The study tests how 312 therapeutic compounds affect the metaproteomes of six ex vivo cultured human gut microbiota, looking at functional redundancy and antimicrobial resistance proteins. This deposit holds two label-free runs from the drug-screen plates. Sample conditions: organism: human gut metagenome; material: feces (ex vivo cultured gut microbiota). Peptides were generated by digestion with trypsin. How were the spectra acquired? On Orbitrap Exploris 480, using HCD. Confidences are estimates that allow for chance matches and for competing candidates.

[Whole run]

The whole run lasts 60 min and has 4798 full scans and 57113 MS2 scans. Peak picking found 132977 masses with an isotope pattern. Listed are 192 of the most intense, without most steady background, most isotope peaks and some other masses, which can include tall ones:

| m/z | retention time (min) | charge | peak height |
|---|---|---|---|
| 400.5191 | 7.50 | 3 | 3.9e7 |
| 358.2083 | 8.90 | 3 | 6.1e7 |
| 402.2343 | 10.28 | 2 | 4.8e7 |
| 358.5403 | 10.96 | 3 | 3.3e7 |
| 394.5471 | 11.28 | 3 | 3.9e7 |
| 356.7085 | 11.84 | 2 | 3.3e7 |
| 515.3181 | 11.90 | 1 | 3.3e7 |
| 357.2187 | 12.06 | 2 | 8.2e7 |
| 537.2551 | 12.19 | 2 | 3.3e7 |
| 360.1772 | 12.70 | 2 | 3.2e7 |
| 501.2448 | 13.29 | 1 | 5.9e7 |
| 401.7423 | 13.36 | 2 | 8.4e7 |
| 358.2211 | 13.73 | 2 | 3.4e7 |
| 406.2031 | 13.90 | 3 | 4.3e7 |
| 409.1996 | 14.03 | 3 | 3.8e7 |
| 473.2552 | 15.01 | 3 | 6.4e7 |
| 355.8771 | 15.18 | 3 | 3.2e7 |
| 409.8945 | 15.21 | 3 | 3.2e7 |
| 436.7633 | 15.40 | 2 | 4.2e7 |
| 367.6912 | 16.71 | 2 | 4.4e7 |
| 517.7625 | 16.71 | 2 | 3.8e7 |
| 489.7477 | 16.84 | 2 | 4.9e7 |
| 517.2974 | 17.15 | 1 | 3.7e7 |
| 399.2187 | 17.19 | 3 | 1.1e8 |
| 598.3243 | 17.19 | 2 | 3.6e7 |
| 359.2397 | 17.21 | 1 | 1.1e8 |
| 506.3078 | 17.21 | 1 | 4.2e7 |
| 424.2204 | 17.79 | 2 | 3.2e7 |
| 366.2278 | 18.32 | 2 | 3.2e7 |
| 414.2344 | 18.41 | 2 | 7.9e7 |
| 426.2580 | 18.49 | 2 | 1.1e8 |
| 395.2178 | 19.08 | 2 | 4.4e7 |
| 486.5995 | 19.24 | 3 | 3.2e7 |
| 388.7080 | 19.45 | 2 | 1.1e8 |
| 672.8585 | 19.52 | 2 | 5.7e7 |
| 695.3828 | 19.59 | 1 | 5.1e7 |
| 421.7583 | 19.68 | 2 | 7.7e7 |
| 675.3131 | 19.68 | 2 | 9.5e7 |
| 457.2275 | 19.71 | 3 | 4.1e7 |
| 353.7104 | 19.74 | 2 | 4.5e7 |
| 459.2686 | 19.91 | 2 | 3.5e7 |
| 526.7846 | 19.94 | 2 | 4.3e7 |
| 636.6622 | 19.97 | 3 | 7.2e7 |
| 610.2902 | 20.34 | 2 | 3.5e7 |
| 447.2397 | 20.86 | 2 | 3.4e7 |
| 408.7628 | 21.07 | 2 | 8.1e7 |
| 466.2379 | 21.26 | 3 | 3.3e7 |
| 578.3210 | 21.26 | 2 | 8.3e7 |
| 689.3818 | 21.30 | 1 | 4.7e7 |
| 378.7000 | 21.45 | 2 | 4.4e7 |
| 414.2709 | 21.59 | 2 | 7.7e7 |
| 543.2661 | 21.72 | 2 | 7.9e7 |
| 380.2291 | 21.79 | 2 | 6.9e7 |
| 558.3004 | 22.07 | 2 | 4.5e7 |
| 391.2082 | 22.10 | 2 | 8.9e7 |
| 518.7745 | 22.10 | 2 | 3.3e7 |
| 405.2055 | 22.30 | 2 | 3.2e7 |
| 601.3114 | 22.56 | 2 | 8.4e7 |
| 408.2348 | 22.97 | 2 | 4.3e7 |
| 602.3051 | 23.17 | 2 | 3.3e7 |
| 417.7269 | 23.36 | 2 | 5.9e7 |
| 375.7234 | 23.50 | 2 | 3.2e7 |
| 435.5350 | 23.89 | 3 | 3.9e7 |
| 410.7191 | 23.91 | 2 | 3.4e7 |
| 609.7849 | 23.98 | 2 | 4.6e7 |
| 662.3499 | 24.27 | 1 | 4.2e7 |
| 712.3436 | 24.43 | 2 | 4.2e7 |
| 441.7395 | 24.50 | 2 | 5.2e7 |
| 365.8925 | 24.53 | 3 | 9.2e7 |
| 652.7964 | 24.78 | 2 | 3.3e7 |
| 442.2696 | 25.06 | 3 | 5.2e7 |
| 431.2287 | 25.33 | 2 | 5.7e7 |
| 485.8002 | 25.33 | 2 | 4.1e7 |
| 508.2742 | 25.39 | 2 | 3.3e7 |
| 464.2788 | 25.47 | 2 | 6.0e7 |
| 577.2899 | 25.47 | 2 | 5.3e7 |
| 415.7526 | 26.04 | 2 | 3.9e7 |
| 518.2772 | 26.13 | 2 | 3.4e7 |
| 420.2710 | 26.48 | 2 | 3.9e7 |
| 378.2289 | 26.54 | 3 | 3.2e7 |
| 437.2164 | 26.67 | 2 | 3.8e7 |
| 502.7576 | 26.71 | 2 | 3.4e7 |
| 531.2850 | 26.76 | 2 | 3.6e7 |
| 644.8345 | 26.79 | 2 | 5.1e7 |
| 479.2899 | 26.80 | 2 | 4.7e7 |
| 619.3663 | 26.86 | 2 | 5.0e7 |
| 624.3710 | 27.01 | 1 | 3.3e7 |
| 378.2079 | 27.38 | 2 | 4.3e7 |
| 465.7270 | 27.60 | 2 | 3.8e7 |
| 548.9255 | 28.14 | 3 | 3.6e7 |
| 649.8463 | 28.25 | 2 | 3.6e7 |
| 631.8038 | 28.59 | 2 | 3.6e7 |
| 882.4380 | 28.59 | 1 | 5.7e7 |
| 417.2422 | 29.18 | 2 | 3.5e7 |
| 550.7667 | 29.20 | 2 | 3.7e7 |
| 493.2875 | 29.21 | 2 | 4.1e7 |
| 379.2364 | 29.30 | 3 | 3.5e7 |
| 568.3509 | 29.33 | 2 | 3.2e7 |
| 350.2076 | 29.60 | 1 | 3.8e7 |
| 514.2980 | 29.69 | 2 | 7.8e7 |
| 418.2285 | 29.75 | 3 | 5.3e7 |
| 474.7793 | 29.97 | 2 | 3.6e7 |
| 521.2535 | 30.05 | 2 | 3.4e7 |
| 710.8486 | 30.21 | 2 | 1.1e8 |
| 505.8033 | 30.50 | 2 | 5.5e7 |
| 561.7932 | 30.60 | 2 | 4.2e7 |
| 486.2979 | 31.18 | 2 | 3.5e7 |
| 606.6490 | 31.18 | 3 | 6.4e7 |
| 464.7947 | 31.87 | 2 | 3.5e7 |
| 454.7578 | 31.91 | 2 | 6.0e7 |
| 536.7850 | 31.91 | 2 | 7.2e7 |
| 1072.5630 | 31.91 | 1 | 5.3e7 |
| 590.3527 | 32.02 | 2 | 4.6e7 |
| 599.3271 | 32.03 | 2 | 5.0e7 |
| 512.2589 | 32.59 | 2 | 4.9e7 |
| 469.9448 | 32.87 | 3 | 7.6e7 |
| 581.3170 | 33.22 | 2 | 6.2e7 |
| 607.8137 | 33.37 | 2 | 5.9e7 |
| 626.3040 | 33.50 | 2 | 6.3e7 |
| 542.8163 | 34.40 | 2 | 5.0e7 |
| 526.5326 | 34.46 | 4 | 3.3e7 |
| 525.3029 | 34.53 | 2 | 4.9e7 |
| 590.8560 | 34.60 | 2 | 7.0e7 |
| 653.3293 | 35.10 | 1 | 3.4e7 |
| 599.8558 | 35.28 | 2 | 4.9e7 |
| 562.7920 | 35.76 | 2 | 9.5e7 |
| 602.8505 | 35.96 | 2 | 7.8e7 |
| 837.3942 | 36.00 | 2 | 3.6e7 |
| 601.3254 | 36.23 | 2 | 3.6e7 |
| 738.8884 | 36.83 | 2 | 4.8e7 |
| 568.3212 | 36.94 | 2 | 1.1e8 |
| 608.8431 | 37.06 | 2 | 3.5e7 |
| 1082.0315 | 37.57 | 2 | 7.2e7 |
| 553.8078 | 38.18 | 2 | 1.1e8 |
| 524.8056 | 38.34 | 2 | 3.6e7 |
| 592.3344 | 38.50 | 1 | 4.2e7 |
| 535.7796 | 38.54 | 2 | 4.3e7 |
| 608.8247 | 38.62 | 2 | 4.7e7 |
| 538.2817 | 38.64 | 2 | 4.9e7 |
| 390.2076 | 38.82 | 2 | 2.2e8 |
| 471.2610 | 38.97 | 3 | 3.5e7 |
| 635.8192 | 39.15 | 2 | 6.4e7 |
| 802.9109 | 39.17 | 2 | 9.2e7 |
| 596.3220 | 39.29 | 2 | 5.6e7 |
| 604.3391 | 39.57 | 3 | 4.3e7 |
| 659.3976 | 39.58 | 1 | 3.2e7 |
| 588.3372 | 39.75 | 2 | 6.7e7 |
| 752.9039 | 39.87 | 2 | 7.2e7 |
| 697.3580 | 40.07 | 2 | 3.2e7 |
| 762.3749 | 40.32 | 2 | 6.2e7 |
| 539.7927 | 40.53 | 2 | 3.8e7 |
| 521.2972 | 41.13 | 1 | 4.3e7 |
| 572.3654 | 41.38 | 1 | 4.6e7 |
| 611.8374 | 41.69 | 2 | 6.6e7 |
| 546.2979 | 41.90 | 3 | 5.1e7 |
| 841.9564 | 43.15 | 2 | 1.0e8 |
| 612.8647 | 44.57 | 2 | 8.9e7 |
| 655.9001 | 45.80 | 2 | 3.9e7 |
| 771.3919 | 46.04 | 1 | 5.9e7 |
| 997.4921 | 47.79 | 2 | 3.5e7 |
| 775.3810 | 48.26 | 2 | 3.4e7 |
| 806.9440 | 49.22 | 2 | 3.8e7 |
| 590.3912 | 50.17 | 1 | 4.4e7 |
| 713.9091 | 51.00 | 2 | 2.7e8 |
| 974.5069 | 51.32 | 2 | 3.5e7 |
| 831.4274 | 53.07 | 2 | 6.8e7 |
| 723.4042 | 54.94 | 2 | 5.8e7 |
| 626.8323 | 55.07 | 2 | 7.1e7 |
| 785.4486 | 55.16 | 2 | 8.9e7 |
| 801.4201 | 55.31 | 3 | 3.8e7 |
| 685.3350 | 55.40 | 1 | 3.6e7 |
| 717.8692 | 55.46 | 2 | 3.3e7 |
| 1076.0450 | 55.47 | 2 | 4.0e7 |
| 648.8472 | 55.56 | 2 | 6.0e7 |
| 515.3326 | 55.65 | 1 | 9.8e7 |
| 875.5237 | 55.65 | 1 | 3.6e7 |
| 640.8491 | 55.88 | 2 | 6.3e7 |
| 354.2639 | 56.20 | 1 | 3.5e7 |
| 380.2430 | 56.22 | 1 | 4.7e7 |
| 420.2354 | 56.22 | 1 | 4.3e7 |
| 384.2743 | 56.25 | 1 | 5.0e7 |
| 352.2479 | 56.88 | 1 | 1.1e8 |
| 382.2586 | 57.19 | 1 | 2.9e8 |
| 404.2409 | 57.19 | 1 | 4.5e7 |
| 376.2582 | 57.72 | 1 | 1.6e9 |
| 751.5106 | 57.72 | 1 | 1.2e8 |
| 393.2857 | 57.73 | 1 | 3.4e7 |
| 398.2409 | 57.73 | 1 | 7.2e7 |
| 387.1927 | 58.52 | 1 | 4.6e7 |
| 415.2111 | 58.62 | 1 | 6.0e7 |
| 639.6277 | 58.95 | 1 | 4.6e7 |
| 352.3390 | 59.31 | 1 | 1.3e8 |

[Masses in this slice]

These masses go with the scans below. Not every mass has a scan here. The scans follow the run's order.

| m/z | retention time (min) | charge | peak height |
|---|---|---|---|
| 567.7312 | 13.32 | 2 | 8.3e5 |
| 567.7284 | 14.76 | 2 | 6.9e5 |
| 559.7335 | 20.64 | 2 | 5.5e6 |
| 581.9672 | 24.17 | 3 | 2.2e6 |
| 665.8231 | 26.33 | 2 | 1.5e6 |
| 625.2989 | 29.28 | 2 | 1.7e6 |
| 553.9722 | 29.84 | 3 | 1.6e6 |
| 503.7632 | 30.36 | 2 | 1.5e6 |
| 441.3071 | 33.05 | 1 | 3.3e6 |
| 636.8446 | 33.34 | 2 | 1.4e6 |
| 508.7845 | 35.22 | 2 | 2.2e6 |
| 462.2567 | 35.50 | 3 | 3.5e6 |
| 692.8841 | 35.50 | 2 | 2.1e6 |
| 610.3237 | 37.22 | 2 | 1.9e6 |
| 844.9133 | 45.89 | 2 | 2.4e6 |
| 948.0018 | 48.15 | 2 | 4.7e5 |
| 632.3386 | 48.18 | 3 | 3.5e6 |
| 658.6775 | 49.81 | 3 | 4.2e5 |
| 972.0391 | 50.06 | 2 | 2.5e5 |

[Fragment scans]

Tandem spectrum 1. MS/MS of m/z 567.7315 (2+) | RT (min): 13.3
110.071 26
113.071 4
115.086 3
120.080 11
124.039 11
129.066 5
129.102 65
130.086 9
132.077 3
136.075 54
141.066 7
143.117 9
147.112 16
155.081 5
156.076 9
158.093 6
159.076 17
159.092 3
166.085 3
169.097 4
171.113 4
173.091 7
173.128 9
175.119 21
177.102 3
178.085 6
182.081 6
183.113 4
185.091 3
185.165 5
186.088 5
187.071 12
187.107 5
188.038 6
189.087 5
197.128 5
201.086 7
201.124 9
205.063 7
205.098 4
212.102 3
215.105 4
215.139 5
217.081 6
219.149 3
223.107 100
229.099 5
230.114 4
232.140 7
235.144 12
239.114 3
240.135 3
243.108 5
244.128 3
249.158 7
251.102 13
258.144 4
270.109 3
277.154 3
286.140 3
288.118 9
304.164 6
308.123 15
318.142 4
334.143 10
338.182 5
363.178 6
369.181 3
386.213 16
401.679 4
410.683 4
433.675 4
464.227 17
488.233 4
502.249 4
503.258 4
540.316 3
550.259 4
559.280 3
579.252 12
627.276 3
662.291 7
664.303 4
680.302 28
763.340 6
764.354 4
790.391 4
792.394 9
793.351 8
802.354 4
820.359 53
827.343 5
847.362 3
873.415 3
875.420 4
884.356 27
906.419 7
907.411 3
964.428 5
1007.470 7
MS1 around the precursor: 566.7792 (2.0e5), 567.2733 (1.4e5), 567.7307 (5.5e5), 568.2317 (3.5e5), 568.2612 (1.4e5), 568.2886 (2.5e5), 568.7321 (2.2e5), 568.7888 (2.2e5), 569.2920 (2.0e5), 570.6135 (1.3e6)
What each peak is:
immonium Y	136.075
y1-NH3	158.093
y1	175.119
a2	223.107
y2	232.140
b2	251.102
b3	308.123
y3	363.178
y8-H2O²⁺	433.675
y4	464.227
y5	579.252
y6-H2O	662.291
y6	680.302
y7-CH4SO	763.340
y8-CH4SO	820.359
y7	827.343
y8	884.356
Possible peptides:
1. SYGM(ox)TDTMGR, probability 0.99

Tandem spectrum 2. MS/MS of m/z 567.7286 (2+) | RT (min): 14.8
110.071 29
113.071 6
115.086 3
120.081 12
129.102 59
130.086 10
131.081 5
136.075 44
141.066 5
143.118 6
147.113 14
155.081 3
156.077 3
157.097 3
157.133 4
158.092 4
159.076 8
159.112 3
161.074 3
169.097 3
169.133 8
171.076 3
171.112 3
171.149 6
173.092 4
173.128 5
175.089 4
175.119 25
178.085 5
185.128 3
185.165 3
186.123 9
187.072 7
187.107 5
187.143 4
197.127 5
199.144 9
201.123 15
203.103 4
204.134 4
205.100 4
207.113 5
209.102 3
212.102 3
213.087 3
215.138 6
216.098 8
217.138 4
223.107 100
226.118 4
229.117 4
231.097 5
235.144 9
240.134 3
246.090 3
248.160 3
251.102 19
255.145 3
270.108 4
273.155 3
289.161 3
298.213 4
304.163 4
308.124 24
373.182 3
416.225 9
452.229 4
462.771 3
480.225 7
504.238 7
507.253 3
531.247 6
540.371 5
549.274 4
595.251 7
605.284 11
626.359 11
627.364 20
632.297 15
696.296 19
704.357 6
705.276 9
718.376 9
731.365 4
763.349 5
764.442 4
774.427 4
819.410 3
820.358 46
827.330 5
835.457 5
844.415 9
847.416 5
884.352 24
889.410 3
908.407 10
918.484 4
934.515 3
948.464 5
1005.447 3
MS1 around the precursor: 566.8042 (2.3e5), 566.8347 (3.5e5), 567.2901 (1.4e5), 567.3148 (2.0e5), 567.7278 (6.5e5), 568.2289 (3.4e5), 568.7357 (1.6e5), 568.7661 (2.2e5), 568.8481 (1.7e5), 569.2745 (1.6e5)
The same precursor as scan 1. A modification may sit on another residue here, which would move the fragments between the two sites. Shared peaks include that scan's b2, b3, y1, y7 and y8.
What each peak is:
immonium Y	136.075
y1-NH3	158.092
y1	175.119
a2	223.107
b2	251.102
b3	308.124
y4-CH4SO	416.225
y4	480.225
y5-CH4SO	531.247
y5	595.251
y6-CH4SO	632.297
y6	696.296
y8-CH4SO	820.358
y7	827.330
y8	884.352
Possible peptides:
1. SYGMTDTM(ox)GR, probability 0.99

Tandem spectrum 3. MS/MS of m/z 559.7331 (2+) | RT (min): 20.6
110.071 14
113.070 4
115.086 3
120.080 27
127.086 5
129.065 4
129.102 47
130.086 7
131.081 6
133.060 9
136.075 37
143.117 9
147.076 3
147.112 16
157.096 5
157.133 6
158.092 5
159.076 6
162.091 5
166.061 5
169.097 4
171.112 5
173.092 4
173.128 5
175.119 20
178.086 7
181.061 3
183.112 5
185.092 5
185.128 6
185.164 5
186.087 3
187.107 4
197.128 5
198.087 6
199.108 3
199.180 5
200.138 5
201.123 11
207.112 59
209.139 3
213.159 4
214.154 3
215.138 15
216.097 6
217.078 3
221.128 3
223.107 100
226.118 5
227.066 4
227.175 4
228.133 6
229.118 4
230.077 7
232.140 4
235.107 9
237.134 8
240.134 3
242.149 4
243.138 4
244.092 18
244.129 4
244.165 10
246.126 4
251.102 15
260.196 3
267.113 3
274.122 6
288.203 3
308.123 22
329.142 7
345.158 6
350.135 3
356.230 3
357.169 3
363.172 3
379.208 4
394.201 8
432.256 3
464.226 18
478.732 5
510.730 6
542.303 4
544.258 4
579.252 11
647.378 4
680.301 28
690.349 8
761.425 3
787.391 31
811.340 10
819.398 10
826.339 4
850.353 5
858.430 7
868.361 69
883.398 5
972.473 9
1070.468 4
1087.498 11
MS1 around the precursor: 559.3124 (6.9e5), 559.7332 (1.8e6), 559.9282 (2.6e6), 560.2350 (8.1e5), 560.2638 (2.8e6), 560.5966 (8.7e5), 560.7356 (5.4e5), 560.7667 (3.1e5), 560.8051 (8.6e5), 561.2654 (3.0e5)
Compared with scan 2, the neutral mass is about 15.99 Da lighter. The peaks in common include that scan's b2, b3 and y1. Moved by the same mass: scan 2's y4 to 464.226, y5 to 579.252, y6 to 680.301, y7 to 811.340, y8 to 868.361.
What each peak is:
immonium Y	136.075
y1-NH3	158.092
y1	175.119
a2	223.107
y2	232.140
b2	251.102
b3	308.123
y4	464.226
y5	579.252
y6	680.301
y7	811.340
y8-H2O	850.353
y8	868.361
Possible peptides:
1. SYGMTDTMGR, probability 0.99

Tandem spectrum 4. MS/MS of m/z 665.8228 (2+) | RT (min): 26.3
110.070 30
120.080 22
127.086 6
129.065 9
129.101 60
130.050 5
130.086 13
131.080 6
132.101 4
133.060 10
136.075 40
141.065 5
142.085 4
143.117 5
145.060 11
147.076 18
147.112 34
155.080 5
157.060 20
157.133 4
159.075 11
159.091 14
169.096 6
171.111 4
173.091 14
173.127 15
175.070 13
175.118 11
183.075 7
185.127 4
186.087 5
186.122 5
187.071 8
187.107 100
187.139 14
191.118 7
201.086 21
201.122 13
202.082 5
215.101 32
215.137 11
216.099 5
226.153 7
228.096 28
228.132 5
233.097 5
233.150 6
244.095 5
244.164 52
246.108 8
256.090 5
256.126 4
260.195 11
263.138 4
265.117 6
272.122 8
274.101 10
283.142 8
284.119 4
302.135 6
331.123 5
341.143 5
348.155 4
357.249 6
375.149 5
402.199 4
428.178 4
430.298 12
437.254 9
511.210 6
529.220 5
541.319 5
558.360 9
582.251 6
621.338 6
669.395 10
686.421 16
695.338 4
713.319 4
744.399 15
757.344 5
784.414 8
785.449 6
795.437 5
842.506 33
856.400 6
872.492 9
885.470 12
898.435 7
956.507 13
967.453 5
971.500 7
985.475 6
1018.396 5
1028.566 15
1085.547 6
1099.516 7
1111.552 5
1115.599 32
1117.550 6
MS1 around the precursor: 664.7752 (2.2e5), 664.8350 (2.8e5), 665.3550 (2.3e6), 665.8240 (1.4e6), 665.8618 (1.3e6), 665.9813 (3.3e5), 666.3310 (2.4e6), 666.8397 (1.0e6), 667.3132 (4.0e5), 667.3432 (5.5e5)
What each peak is:
y1-H2O	129.101
y1-NH3	130.086
immonium Y	136.075
a2	147.076
y1	147.112
b2-H2O	157.060
b2	175.070
y2-H2O	226.153
b3-H2O	228.096
y2	244.164
b3	246.108
int(AEA)	272.122
int(EAT)	302.135
y3	357.249
b4	375.149
b5-H2O	428.178
b6-H2O	529.220
y6	784.414
y7	885.470
y8	956.507
y9	1085.547
Possible peptides:
1. SSAEATYTYIPK, probability 0.90

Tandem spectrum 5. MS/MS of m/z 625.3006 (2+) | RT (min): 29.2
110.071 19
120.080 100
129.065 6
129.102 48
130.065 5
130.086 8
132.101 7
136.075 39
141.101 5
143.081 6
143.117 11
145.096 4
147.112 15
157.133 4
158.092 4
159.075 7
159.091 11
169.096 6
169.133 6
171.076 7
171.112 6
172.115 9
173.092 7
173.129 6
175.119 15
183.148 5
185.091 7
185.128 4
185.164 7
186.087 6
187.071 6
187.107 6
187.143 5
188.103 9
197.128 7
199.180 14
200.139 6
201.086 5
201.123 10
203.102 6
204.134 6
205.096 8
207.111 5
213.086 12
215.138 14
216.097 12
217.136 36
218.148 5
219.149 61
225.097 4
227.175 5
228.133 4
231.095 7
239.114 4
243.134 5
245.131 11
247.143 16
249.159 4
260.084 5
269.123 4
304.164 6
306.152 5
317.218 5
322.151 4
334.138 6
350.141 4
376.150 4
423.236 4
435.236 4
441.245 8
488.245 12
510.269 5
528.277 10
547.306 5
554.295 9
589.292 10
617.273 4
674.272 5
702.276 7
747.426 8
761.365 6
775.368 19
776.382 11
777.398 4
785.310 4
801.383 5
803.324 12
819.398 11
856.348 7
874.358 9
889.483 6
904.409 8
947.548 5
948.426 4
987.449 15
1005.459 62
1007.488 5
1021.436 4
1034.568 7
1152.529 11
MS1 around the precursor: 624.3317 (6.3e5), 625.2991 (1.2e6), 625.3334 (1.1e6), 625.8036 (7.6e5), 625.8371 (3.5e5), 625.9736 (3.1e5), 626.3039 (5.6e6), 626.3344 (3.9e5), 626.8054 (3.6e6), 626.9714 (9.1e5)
What each peak is:
y1-NH3	158.092
immonium W	159.091
y1	175.119
a2	217.136
b2	245.131
y2	304.164
y4	488.245
y5	589.292
y6	775.368
y7	904.409
y8-H2O	987.449
y8	1005.459
Possible peptides:
1. MITEWTPSER, probability 0.99

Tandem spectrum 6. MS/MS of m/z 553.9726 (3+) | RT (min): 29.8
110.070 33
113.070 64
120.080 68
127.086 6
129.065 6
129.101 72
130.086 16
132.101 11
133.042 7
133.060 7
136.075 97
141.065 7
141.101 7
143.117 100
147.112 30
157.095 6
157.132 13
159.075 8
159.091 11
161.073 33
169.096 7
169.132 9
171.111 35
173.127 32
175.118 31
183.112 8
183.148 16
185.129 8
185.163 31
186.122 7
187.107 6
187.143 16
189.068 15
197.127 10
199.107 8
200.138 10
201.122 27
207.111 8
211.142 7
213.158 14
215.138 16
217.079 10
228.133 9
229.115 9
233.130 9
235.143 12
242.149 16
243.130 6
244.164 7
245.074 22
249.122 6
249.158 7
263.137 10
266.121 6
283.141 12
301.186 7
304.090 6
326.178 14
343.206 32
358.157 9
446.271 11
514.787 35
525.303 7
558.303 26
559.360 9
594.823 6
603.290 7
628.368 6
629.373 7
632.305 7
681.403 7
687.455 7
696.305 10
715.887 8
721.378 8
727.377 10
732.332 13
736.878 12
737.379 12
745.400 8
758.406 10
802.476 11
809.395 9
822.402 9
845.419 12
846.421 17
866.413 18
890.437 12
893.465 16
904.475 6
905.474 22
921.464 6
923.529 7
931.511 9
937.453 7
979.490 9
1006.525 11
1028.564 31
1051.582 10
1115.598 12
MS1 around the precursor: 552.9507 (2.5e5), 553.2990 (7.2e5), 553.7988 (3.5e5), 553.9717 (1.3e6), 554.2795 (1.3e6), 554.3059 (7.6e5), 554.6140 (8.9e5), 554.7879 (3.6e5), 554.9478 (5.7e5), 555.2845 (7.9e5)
What each peak is:
immonium H	110.070
a2	143.117
b2	171.111
y1	175.118
b3	242.149
y3-NH3	326.178
y3	343.206
y10²⁺	594.823
y6	681.403
y13-NH3²⁺	736.878
b7	737.379
y13²⁺	745.400
b8	866.413
y8	923.529
b9	979.490
y9	1051.582
Possible peptides:
1. GIAMVHQELQPIPAR, probability 0.99

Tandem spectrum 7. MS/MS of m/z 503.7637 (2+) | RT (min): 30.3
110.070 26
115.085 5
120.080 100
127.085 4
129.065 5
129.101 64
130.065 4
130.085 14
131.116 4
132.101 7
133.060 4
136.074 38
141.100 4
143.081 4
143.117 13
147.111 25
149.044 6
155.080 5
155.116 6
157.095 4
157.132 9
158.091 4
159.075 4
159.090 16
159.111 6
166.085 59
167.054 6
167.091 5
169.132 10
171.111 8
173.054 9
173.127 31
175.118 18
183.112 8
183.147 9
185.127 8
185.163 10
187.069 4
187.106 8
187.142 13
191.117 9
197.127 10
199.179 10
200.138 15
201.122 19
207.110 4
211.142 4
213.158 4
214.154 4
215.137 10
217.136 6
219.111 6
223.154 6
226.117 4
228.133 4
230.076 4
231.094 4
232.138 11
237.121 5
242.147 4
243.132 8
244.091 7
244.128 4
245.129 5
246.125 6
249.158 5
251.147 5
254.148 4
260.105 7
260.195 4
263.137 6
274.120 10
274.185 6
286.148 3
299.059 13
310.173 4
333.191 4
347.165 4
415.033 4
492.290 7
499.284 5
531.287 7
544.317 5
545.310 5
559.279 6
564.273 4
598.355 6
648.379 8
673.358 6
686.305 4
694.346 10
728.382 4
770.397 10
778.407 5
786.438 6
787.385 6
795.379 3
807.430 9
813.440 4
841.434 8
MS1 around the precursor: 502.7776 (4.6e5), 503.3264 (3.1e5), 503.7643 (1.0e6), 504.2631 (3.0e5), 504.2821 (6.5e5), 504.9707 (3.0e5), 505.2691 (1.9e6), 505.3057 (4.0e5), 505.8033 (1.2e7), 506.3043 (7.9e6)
What each peak is:
immonium F	120.080
y1	166.085
b2-NH3	183.112
b2	200.138
y2-H2O	219.111
y2	237.121
int(DGA)	244.091
b5	499.284
b6	598.355
b8	770.397
a9	813.440
b9	841.434
Possible peptides:
1. KAELGVDGAF, probability 0.98

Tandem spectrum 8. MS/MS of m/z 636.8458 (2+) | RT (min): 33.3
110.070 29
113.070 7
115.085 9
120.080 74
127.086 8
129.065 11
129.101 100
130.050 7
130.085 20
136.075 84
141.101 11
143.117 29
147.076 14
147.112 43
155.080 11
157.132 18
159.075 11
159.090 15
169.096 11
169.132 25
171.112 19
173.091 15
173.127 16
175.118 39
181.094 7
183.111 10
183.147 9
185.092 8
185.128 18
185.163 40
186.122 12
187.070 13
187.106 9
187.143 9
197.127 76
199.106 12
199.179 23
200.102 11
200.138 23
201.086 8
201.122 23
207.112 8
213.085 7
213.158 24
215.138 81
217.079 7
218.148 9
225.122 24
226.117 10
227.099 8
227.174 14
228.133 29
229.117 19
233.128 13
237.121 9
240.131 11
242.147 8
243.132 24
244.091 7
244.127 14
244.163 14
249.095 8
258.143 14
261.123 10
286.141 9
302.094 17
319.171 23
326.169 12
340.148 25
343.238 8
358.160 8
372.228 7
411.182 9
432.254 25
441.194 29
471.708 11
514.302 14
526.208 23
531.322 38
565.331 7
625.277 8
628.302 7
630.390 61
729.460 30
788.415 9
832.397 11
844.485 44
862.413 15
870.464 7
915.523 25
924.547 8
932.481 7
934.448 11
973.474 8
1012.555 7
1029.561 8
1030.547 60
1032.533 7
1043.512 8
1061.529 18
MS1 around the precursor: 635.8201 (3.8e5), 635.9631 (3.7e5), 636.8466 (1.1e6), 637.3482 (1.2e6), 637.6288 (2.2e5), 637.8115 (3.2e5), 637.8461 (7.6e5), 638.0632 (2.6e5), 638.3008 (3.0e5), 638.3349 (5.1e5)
What each peak is:
y1	175.118
a2	215.138
b2-H2O	225.122
int(IGS-H2O)	240.131
b2	243.132
int(IGS)	258.143
int(ADV)	286.141
int(DAD)	302.094
y3	319.171
b3-H2O	340.148
b3	358.160
b4-H2O	411.182
y4	432.254
b5-H2O	526.208
y5	531.322
b6-H2O	625.277
y6	630.390
y7	729.460
y8	844.485
y9	915.523
y10	1030.547
Possible peptides:
1. ELDADVVVIGSR, probability 0.99

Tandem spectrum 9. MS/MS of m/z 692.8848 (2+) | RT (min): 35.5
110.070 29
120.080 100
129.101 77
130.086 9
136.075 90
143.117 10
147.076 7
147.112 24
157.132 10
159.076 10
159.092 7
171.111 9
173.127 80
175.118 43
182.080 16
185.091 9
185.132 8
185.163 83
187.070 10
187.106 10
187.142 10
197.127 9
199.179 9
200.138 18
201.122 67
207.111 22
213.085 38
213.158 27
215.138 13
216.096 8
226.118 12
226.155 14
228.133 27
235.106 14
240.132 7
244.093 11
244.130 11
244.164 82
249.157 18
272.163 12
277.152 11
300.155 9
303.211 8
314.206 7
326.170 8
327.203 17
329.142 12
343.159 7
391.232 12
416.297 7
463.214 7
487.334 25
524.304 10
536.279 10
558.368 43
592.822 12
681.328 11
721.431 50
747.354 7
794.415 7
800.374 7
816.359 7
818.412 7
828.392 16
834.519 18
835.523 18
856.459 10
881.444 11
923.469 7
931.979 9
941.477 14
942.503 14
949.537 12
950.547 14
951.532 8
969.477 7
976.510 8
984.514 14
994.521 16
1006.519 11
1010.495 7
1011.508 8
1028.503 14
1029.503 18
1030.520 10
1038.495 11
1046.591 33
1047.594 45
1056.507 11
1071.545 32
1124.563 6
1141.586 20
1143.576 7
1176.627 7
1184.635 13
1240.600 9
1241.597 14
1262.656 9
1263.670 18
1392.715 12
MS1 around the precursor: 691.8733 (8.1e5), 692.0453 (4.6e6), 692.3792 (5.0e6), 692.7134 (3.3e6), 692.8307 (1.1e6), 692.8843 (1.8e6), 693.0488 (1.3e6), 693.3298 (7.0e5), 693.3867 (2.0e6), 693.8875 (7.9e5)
What each peak is:
immonium H	110.070
immonium F	120.080
y1-H2O	129.101
y1-NH3	130.086
y1	147.112
a2	173.127
b2	201.122
int(SGA)	216.096
y2-H2O	226.155
y2	244.164
b3	314.206
y3	391.232
y10²⁺	536.279
y11²⁺	592.822
y7	856.459
b9	881.444
b10-H2O	976.510
y9	984.514
b10	994.521
y10	1071.545
b11-NH3	1124.563
b11	1141.586
y11	1184.635
Possible peptides:
1. SLLSGAHNTLFPK, probability 0.99

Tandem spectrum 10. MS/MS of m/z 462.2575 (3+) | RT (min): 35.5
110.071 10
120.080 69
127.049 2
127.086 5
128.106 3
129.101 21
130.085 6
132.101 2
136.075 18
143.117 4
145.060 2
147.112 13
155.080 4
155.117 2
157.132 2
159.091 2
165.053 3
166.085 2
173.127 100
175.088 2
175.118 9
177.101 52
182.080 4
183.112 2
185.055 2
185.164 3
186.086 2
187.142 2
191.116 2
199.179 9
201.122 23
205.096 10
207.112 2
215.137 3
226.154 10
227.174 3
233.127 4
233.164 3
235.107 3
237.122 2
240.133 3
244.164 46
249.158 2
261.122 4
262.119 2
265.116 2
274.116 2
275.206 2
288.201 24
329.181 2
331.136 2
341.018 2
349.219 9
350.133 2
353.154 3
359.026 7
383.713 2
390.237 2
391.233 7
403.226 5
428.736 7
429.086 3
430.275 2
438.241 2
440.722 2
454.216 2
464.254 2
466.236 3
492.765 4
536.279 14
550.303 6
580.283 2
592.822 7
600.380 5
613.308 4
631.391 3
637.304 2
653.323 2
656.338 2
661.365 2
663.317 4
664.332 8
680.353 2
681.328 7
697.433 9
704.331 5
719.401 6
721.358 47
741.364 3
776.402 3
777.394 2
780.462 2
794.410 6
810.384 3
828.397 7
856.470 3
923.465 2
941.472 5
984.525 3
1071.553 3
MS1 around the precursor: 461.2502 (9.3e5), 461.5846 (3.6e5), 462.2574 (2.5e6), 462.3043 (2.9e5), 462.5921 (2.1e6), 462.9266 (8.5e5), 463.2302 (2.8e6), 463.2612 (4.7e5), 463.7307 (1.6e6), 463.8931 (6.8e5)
Same neutral mass as scan 9, in a different charge state and at about the same time. Shared peaks include scan 9's y1, y2, y3, y7, y9, y10, y10²⁺ and y11²⁺.
What each peak is:
immonium H	110.071
immonium F	120.080
int(SG-H2O)	127.049
y1-H2O	129.101
y1-NH3	130.085
int(SG)	145.060
y1	147.112
a2	173.127
b2-H2O	183.112
int(TL-CO)	187.142
int(LL-CO)	199.179
b2	201.122
int(TL)	215.137
y2-H2O	226.154
int(LL)	227.174
y2	244.164
int(NTL)	329.181
int(HNT)	353.154
y3	391.233
y7²⁺	428.736
y8²⁺	464.254
int(HNTL)	466.236
y9²⁺	492.765
y10²⁺	536.279
y11²⁺	592.822
y6	719.401
y7	856.470
y9	984.525
y10	1071.553
Possible peptides:
1. SLLSGAHNTLFPK, probability 0.99

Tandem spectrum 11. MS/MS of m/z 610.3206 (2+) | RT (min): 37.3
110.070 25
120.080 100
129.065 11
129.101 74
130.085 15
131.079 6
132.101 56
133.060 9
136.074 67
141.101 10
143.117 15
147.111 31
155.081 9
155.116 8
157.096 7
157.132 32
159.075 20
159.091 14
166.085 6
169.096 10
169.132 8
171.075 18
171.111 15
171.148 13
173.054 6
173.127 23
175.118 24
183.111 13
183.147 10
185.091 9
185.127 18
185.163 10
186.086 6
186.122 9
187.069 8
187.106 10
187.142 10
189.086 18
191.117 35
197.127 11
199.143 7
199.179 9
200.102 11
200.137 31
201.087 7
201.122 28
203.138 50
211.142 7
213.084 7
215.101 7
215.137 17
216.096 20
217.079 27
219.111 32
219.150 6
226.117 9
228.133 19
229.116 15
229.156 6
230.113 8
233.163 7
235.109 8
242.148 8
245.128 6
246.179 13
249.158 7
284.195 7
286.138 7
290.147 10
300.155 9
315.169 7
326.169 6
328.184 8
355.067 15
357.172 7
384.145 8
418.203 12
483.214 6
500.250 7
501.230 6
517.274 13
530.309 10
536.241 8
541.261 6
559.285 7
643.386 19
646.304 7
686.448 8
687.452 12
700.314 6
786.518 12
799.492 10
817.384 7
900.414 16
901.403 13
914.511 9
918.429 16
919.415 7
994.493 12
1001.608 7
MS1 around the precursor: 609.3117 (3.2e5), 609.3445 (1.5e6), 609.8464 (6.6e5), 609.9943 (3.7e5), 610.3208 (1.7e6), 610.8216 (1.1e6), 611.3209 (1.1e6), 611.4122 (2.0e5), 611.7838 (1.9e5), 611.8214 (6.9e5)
What each peak is:
immonium F	120.080
y1	132.101
y2-H2O	185.127
a2	191.117
y2	203.138
b2	219.111
y3-H2O	284.195
int(VEG)	286.138
b3	290.147
int(QVE)	357.172
b4	418.203
b5-NH3	500.250
b5	517.274
b8	817.384
b9-H2O	900.414
b9-NH3	901.403
b9	918.429
Possible peptides:
1. AFAQVEGNTVAL, probability 0.99

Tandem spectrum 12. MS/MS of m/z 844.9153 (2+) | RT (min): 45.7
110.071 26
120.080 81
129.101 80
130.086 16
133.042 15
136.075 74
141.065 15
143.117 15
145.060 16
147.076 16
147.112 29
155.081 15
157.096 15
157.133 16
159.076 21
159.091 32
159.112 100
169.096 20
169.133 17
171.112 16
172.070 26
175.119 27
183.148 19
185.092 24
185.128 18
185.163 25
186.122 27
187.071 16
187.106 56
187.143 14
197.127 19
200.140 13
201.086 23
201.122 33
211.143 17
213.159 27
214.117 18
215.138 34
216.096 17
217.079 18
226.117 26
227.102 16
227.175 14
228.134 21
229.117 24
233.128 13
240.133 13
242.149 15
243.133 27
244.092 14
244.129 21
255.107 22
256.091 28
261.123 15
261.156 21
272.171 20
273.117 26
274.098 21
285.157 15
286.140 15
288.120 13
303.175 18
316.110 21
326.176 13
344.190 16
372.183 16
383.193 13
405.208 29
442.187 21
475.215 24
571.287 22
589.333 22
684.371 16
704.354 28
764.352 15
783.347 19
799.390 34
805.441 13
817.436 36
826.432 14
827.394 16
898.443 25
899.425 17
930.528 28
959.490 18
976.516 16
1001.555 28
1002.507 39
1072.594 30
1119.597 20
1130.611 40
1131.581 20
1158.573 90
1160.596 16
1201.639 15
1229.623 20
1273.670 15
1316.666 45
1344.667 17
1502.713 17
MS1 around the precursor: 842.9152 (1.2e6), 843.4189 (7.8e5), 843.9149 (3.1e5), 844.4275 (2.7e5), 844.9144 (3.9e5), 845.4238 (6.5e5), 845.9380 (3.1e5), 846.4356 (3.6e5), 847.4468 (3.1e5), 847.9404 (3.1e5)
What each peak is:
immonium F	120.080
y1-H2O	129.101
y1-NH3	130.086
immonium Y	136.075
y1	147.112
a2	159.112
b2-H2O	169.096
b2	187.106
b3-H2O	226.117
b3	244.129
y2	261.156
int(SEA)	288.120
b5-H2O	442.187
int(PYVD)	475.215
y4	571.287
y5	684.371
y6	799.390
y9	1158.573
y10	1229.623
y13	1502.713
Possible peptides:
1. SVGSEAPYVDLFYNK, probability 0.99

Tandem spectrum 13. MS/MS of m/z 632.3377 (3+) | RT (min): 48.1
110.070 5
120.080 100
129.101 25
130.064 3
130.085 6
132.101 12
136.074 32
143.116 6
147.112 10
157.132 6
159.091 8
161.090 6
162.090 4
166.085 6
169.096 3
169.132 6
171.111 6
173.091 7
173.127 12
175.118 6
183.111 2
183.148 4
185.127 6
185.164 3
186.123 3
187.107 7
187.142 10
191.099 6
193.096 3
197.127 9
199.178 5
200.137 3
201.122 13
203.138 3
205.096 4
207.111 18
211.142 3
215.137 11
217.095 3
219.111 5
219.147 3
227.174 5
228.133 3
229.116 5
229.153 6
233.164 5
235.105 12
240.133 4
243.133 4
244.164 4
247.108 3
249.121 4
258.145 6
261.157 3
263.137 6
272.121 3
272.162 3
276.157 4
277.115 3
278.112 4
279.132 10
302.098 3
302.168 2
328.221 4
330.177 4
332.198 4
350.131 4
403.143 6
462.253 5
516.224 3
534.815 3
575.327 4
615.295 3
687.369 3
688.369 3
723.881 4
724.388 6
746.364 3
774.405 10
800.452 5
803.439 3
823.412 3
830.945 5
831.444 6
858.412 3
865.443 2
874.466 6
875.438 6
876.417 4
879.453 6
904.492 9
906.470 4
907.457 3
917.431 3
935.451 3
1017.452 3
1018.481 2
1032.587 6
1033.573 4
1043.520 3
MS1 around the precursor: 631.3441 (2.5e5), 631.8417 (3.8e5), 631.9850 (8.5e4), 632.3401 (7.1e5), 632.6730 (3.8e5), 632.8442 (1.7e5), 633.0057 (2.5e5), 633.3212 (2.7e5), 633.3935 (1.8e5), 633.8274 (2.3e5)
What each peak is:
immonium F	120.080
y1-H2O	129.101
y1-NH3	130.085
y1	147.112
a2	207.111
b2-H2O	217.095
b2	235.105
y2-H2O	258.145
y2	276.157
int(ADD)	302.098
int(SLT)	302.168
b3-H2O	330.177
int(TADD)	403.143
y4	462.253
y5	575.327
y12²⁺	688.369
y13²⁺	723.881
y13²⁺ iso1	724.388
y14²⁺	774.405
y7	803.439
y15²⁺	830.945
y15²⁺ iso1	831.444
y16²⁺	874.466
y8	904.492
y9	1032.587
Possible peptides:
1. FSLTADDIKTEVLSVEK, probability 0.99

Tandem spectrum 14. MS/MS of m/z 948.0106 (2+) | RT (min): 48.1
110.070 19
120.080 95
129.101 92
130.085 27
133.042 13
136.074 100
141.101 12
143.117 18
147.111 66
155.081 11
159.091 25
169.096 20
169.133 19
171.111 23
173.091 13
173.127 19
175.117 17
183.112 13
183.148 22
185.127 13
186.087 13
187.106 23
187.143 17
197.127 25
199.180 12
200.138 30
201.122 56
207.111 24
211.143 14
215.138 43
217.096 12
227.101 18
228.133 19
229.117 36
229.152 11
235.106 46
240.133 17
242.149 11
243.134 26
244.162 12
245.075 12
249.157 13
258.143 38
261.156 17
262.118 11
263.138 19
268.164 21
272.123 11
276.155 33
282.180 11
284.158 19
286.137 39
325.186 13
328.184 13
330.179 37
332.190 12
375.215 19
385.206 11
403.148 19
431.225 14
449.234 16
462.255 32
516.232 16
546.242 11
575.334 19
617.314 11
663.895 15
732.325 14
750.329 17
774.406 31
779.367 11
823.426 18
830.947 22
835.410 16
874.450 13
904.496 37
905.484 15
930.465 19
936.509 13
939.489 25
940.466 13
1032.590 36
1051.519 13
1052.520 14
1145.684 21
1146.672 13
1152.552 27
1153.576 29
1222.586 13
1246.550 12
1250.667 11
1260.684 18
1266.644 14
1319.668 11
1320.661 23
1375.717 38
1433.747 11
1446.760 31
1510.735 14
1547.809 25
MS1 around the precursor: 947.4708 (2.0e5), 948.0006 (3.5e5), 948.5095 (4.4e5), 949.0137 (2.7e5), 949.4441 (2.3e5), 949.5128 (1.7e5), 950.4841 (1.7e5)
Same neutral mass as scan 13, in a different charge state and at about the same time. The peaks in common include that scan's y2, y4, y5, y8, y9, y14²⁺, y15²⁺ and y16²⁺.
What each peak is:
immonium F	120.080
y1-H2O	129.101
y1-NH3	130.085
y1	147.111
a2	207.111
b2-H2O	217.096
b2	235.106
y2-H2O	258.143
y2	276.155
b3-H2O	330.179
y3	375.215
b4-H2O	431.225
b4	449.234
y4	462.255
y5	575.334
b7-H2O	732.325
b7	750.329
y14²⁺	774.406
y15²⁺	830.947
y16²⁺	874.450
y8	904.496
precursor-NH3²⁺	939.489
y9	1032.590
y10	1145.684
y11	1260.684
b12	1320.661
y12	1375.717
b13	1433.747
y13	1446.760
y14	1547.809
Possible peptides:
1. FSLTADDIKTEVLSVEK, probability 0.99

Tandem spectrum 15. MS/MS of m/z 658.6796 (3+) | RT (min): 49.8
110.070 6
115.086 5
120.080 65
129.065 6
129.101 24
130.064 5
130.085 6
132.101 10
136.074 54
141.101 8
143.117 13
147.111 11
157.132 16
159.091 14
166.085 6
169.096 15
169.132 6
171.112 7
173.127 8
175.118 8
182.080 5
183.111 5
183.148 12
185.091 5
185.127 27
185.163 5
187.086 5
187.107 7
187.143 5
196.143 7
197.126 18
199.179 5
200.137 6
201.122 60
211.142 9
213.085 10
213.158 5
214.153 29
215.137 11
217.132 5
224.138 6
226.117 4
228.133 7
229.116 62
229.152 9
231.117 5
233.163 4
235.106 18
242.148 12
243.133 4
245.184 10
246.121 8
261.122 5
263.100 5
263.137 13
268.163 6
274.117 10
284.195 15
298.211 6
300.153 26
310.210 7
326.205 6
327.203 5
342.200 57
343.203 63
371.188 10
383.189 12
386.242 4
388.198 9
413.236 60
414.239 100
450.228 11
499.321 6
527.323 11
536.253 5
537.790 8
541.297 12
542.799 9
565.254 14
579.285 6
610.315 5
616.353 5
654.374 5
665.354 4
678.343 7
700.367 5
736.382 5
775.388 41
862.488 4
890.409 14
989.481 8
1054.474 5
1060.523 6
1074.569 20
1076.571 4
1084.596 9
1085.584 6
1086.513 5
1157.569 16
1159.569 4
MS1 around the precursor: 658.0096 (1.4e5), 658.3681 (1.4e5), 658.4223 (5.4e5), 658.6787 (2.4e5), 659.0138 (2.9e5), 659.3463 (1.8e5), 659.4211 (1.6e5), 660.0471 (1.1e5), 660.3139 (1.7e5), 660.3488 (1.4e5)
What each peak is:
immonium Y	136.074
y1	175.118
a2	201.122
b2	229.116
int(ALG)	242.148
int(PAV)	268.163
int(LGI)	284.195
b3	300.153
b4	371.188
int(PAVD)	383.189
y7²⁺	388.198
y4	450.228
b6	541.297
y5	565.254
y11²⁺	579.285
b7	654.374
y6	678.343
y7	775.388
y8	890.409
y9	989.481
y10	1060.523
b11	1084.596
y11	1157.569
Possible peptides:
1. DIAALGIYPAVDPLDSTSR, probability 0.99

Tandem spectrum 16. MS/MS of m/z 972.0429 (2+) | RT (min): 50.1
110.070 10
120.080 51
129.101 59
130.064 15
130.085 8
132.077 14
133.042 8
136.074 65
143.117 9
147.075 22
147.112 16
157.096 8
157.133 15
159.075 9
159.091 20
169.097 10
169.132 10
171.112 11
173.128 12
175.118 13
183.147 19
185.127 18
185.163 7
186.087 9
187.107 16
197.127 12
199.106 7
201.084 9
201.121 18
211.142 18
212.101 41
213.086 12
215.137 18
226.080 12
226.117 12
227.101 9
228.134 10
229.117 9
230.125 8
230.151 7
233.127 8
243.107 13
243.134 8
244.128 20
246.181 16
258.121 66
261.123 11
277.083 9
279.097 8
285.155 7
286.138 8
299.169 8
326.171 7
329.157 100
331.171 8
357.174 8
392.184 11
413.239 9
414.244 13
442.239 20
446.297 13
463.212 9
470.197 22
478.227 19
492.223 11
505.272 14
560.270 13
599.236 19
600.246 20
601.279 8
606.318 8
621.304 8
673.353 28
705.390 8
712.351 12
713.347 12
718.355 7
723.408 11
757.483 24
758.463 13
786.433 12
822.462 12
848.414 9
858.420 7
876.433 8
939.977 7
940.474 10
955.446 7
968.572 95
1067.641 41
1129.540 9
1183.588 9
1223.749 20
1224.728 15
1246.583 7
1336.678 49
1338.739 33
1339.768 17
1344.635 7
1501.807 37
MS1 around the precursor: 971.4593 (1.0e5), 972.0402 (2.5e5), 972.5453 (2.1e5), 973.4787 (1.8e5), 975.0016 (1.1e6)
What each peak is:
y1-H2O	129.101
y1-NH3	130.085
immonium Y	136.074
y1	147.112
immonium W	159.091
a2	230.125
y2	246.181
b2	258.121
b3	329.157
int(PTIT)	413.239
a4	414.244
b4	442.239
y4	446.297
y7	757.483
b8-H2O	858.420
b8	876.433
y9	968.572
y10	1067.641
y12	1223.749
y13	1338.739
y14	1501.807
Possible peptides:
1. AWAIYDGVVPNPTITVVK, probability 0.90

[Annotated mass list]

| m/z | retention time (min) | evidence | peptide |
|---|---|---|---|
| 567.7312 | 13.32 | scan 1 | SYGM(ox)TDTMGR |
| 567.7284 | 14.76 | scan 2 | SYGMTDTM(ox)GR |
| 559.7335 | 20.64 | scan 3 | SYGMTDTMGR |
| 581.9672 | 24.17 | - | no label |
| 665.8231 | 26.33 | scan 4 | SSAEATYTYIPK |
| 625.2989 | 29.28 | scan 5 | MITEWTPSER |
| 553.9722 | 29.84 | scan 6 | GIAMVHQELQPIPAR |
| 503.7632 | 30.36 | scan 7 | KAELGVDGAF |
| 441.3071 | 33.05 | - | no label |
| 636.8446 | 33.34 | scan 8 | ELDADVVVIGSR |
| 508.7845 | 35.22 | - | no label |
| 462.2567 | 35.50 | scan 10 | SLLSGAHNTLFPK |
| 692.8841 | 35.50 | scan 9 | SLLSGAHNTLFPK |
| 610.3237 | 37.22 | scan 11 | AFAQVEGNTVAL |
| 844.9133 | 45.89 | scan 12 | SVGSEAPYVDLFYNK |
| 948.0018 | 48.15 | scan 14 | FSLTADDIKTEVLSVEK |
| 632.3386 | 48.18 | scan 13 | FSLTADDIKTEVLSVEK |
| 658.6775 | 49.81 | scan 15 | DIAALGIYPAVDPLDSTSR |
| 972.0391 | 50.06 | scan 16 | AWAIYDGVVPNPTITVVK |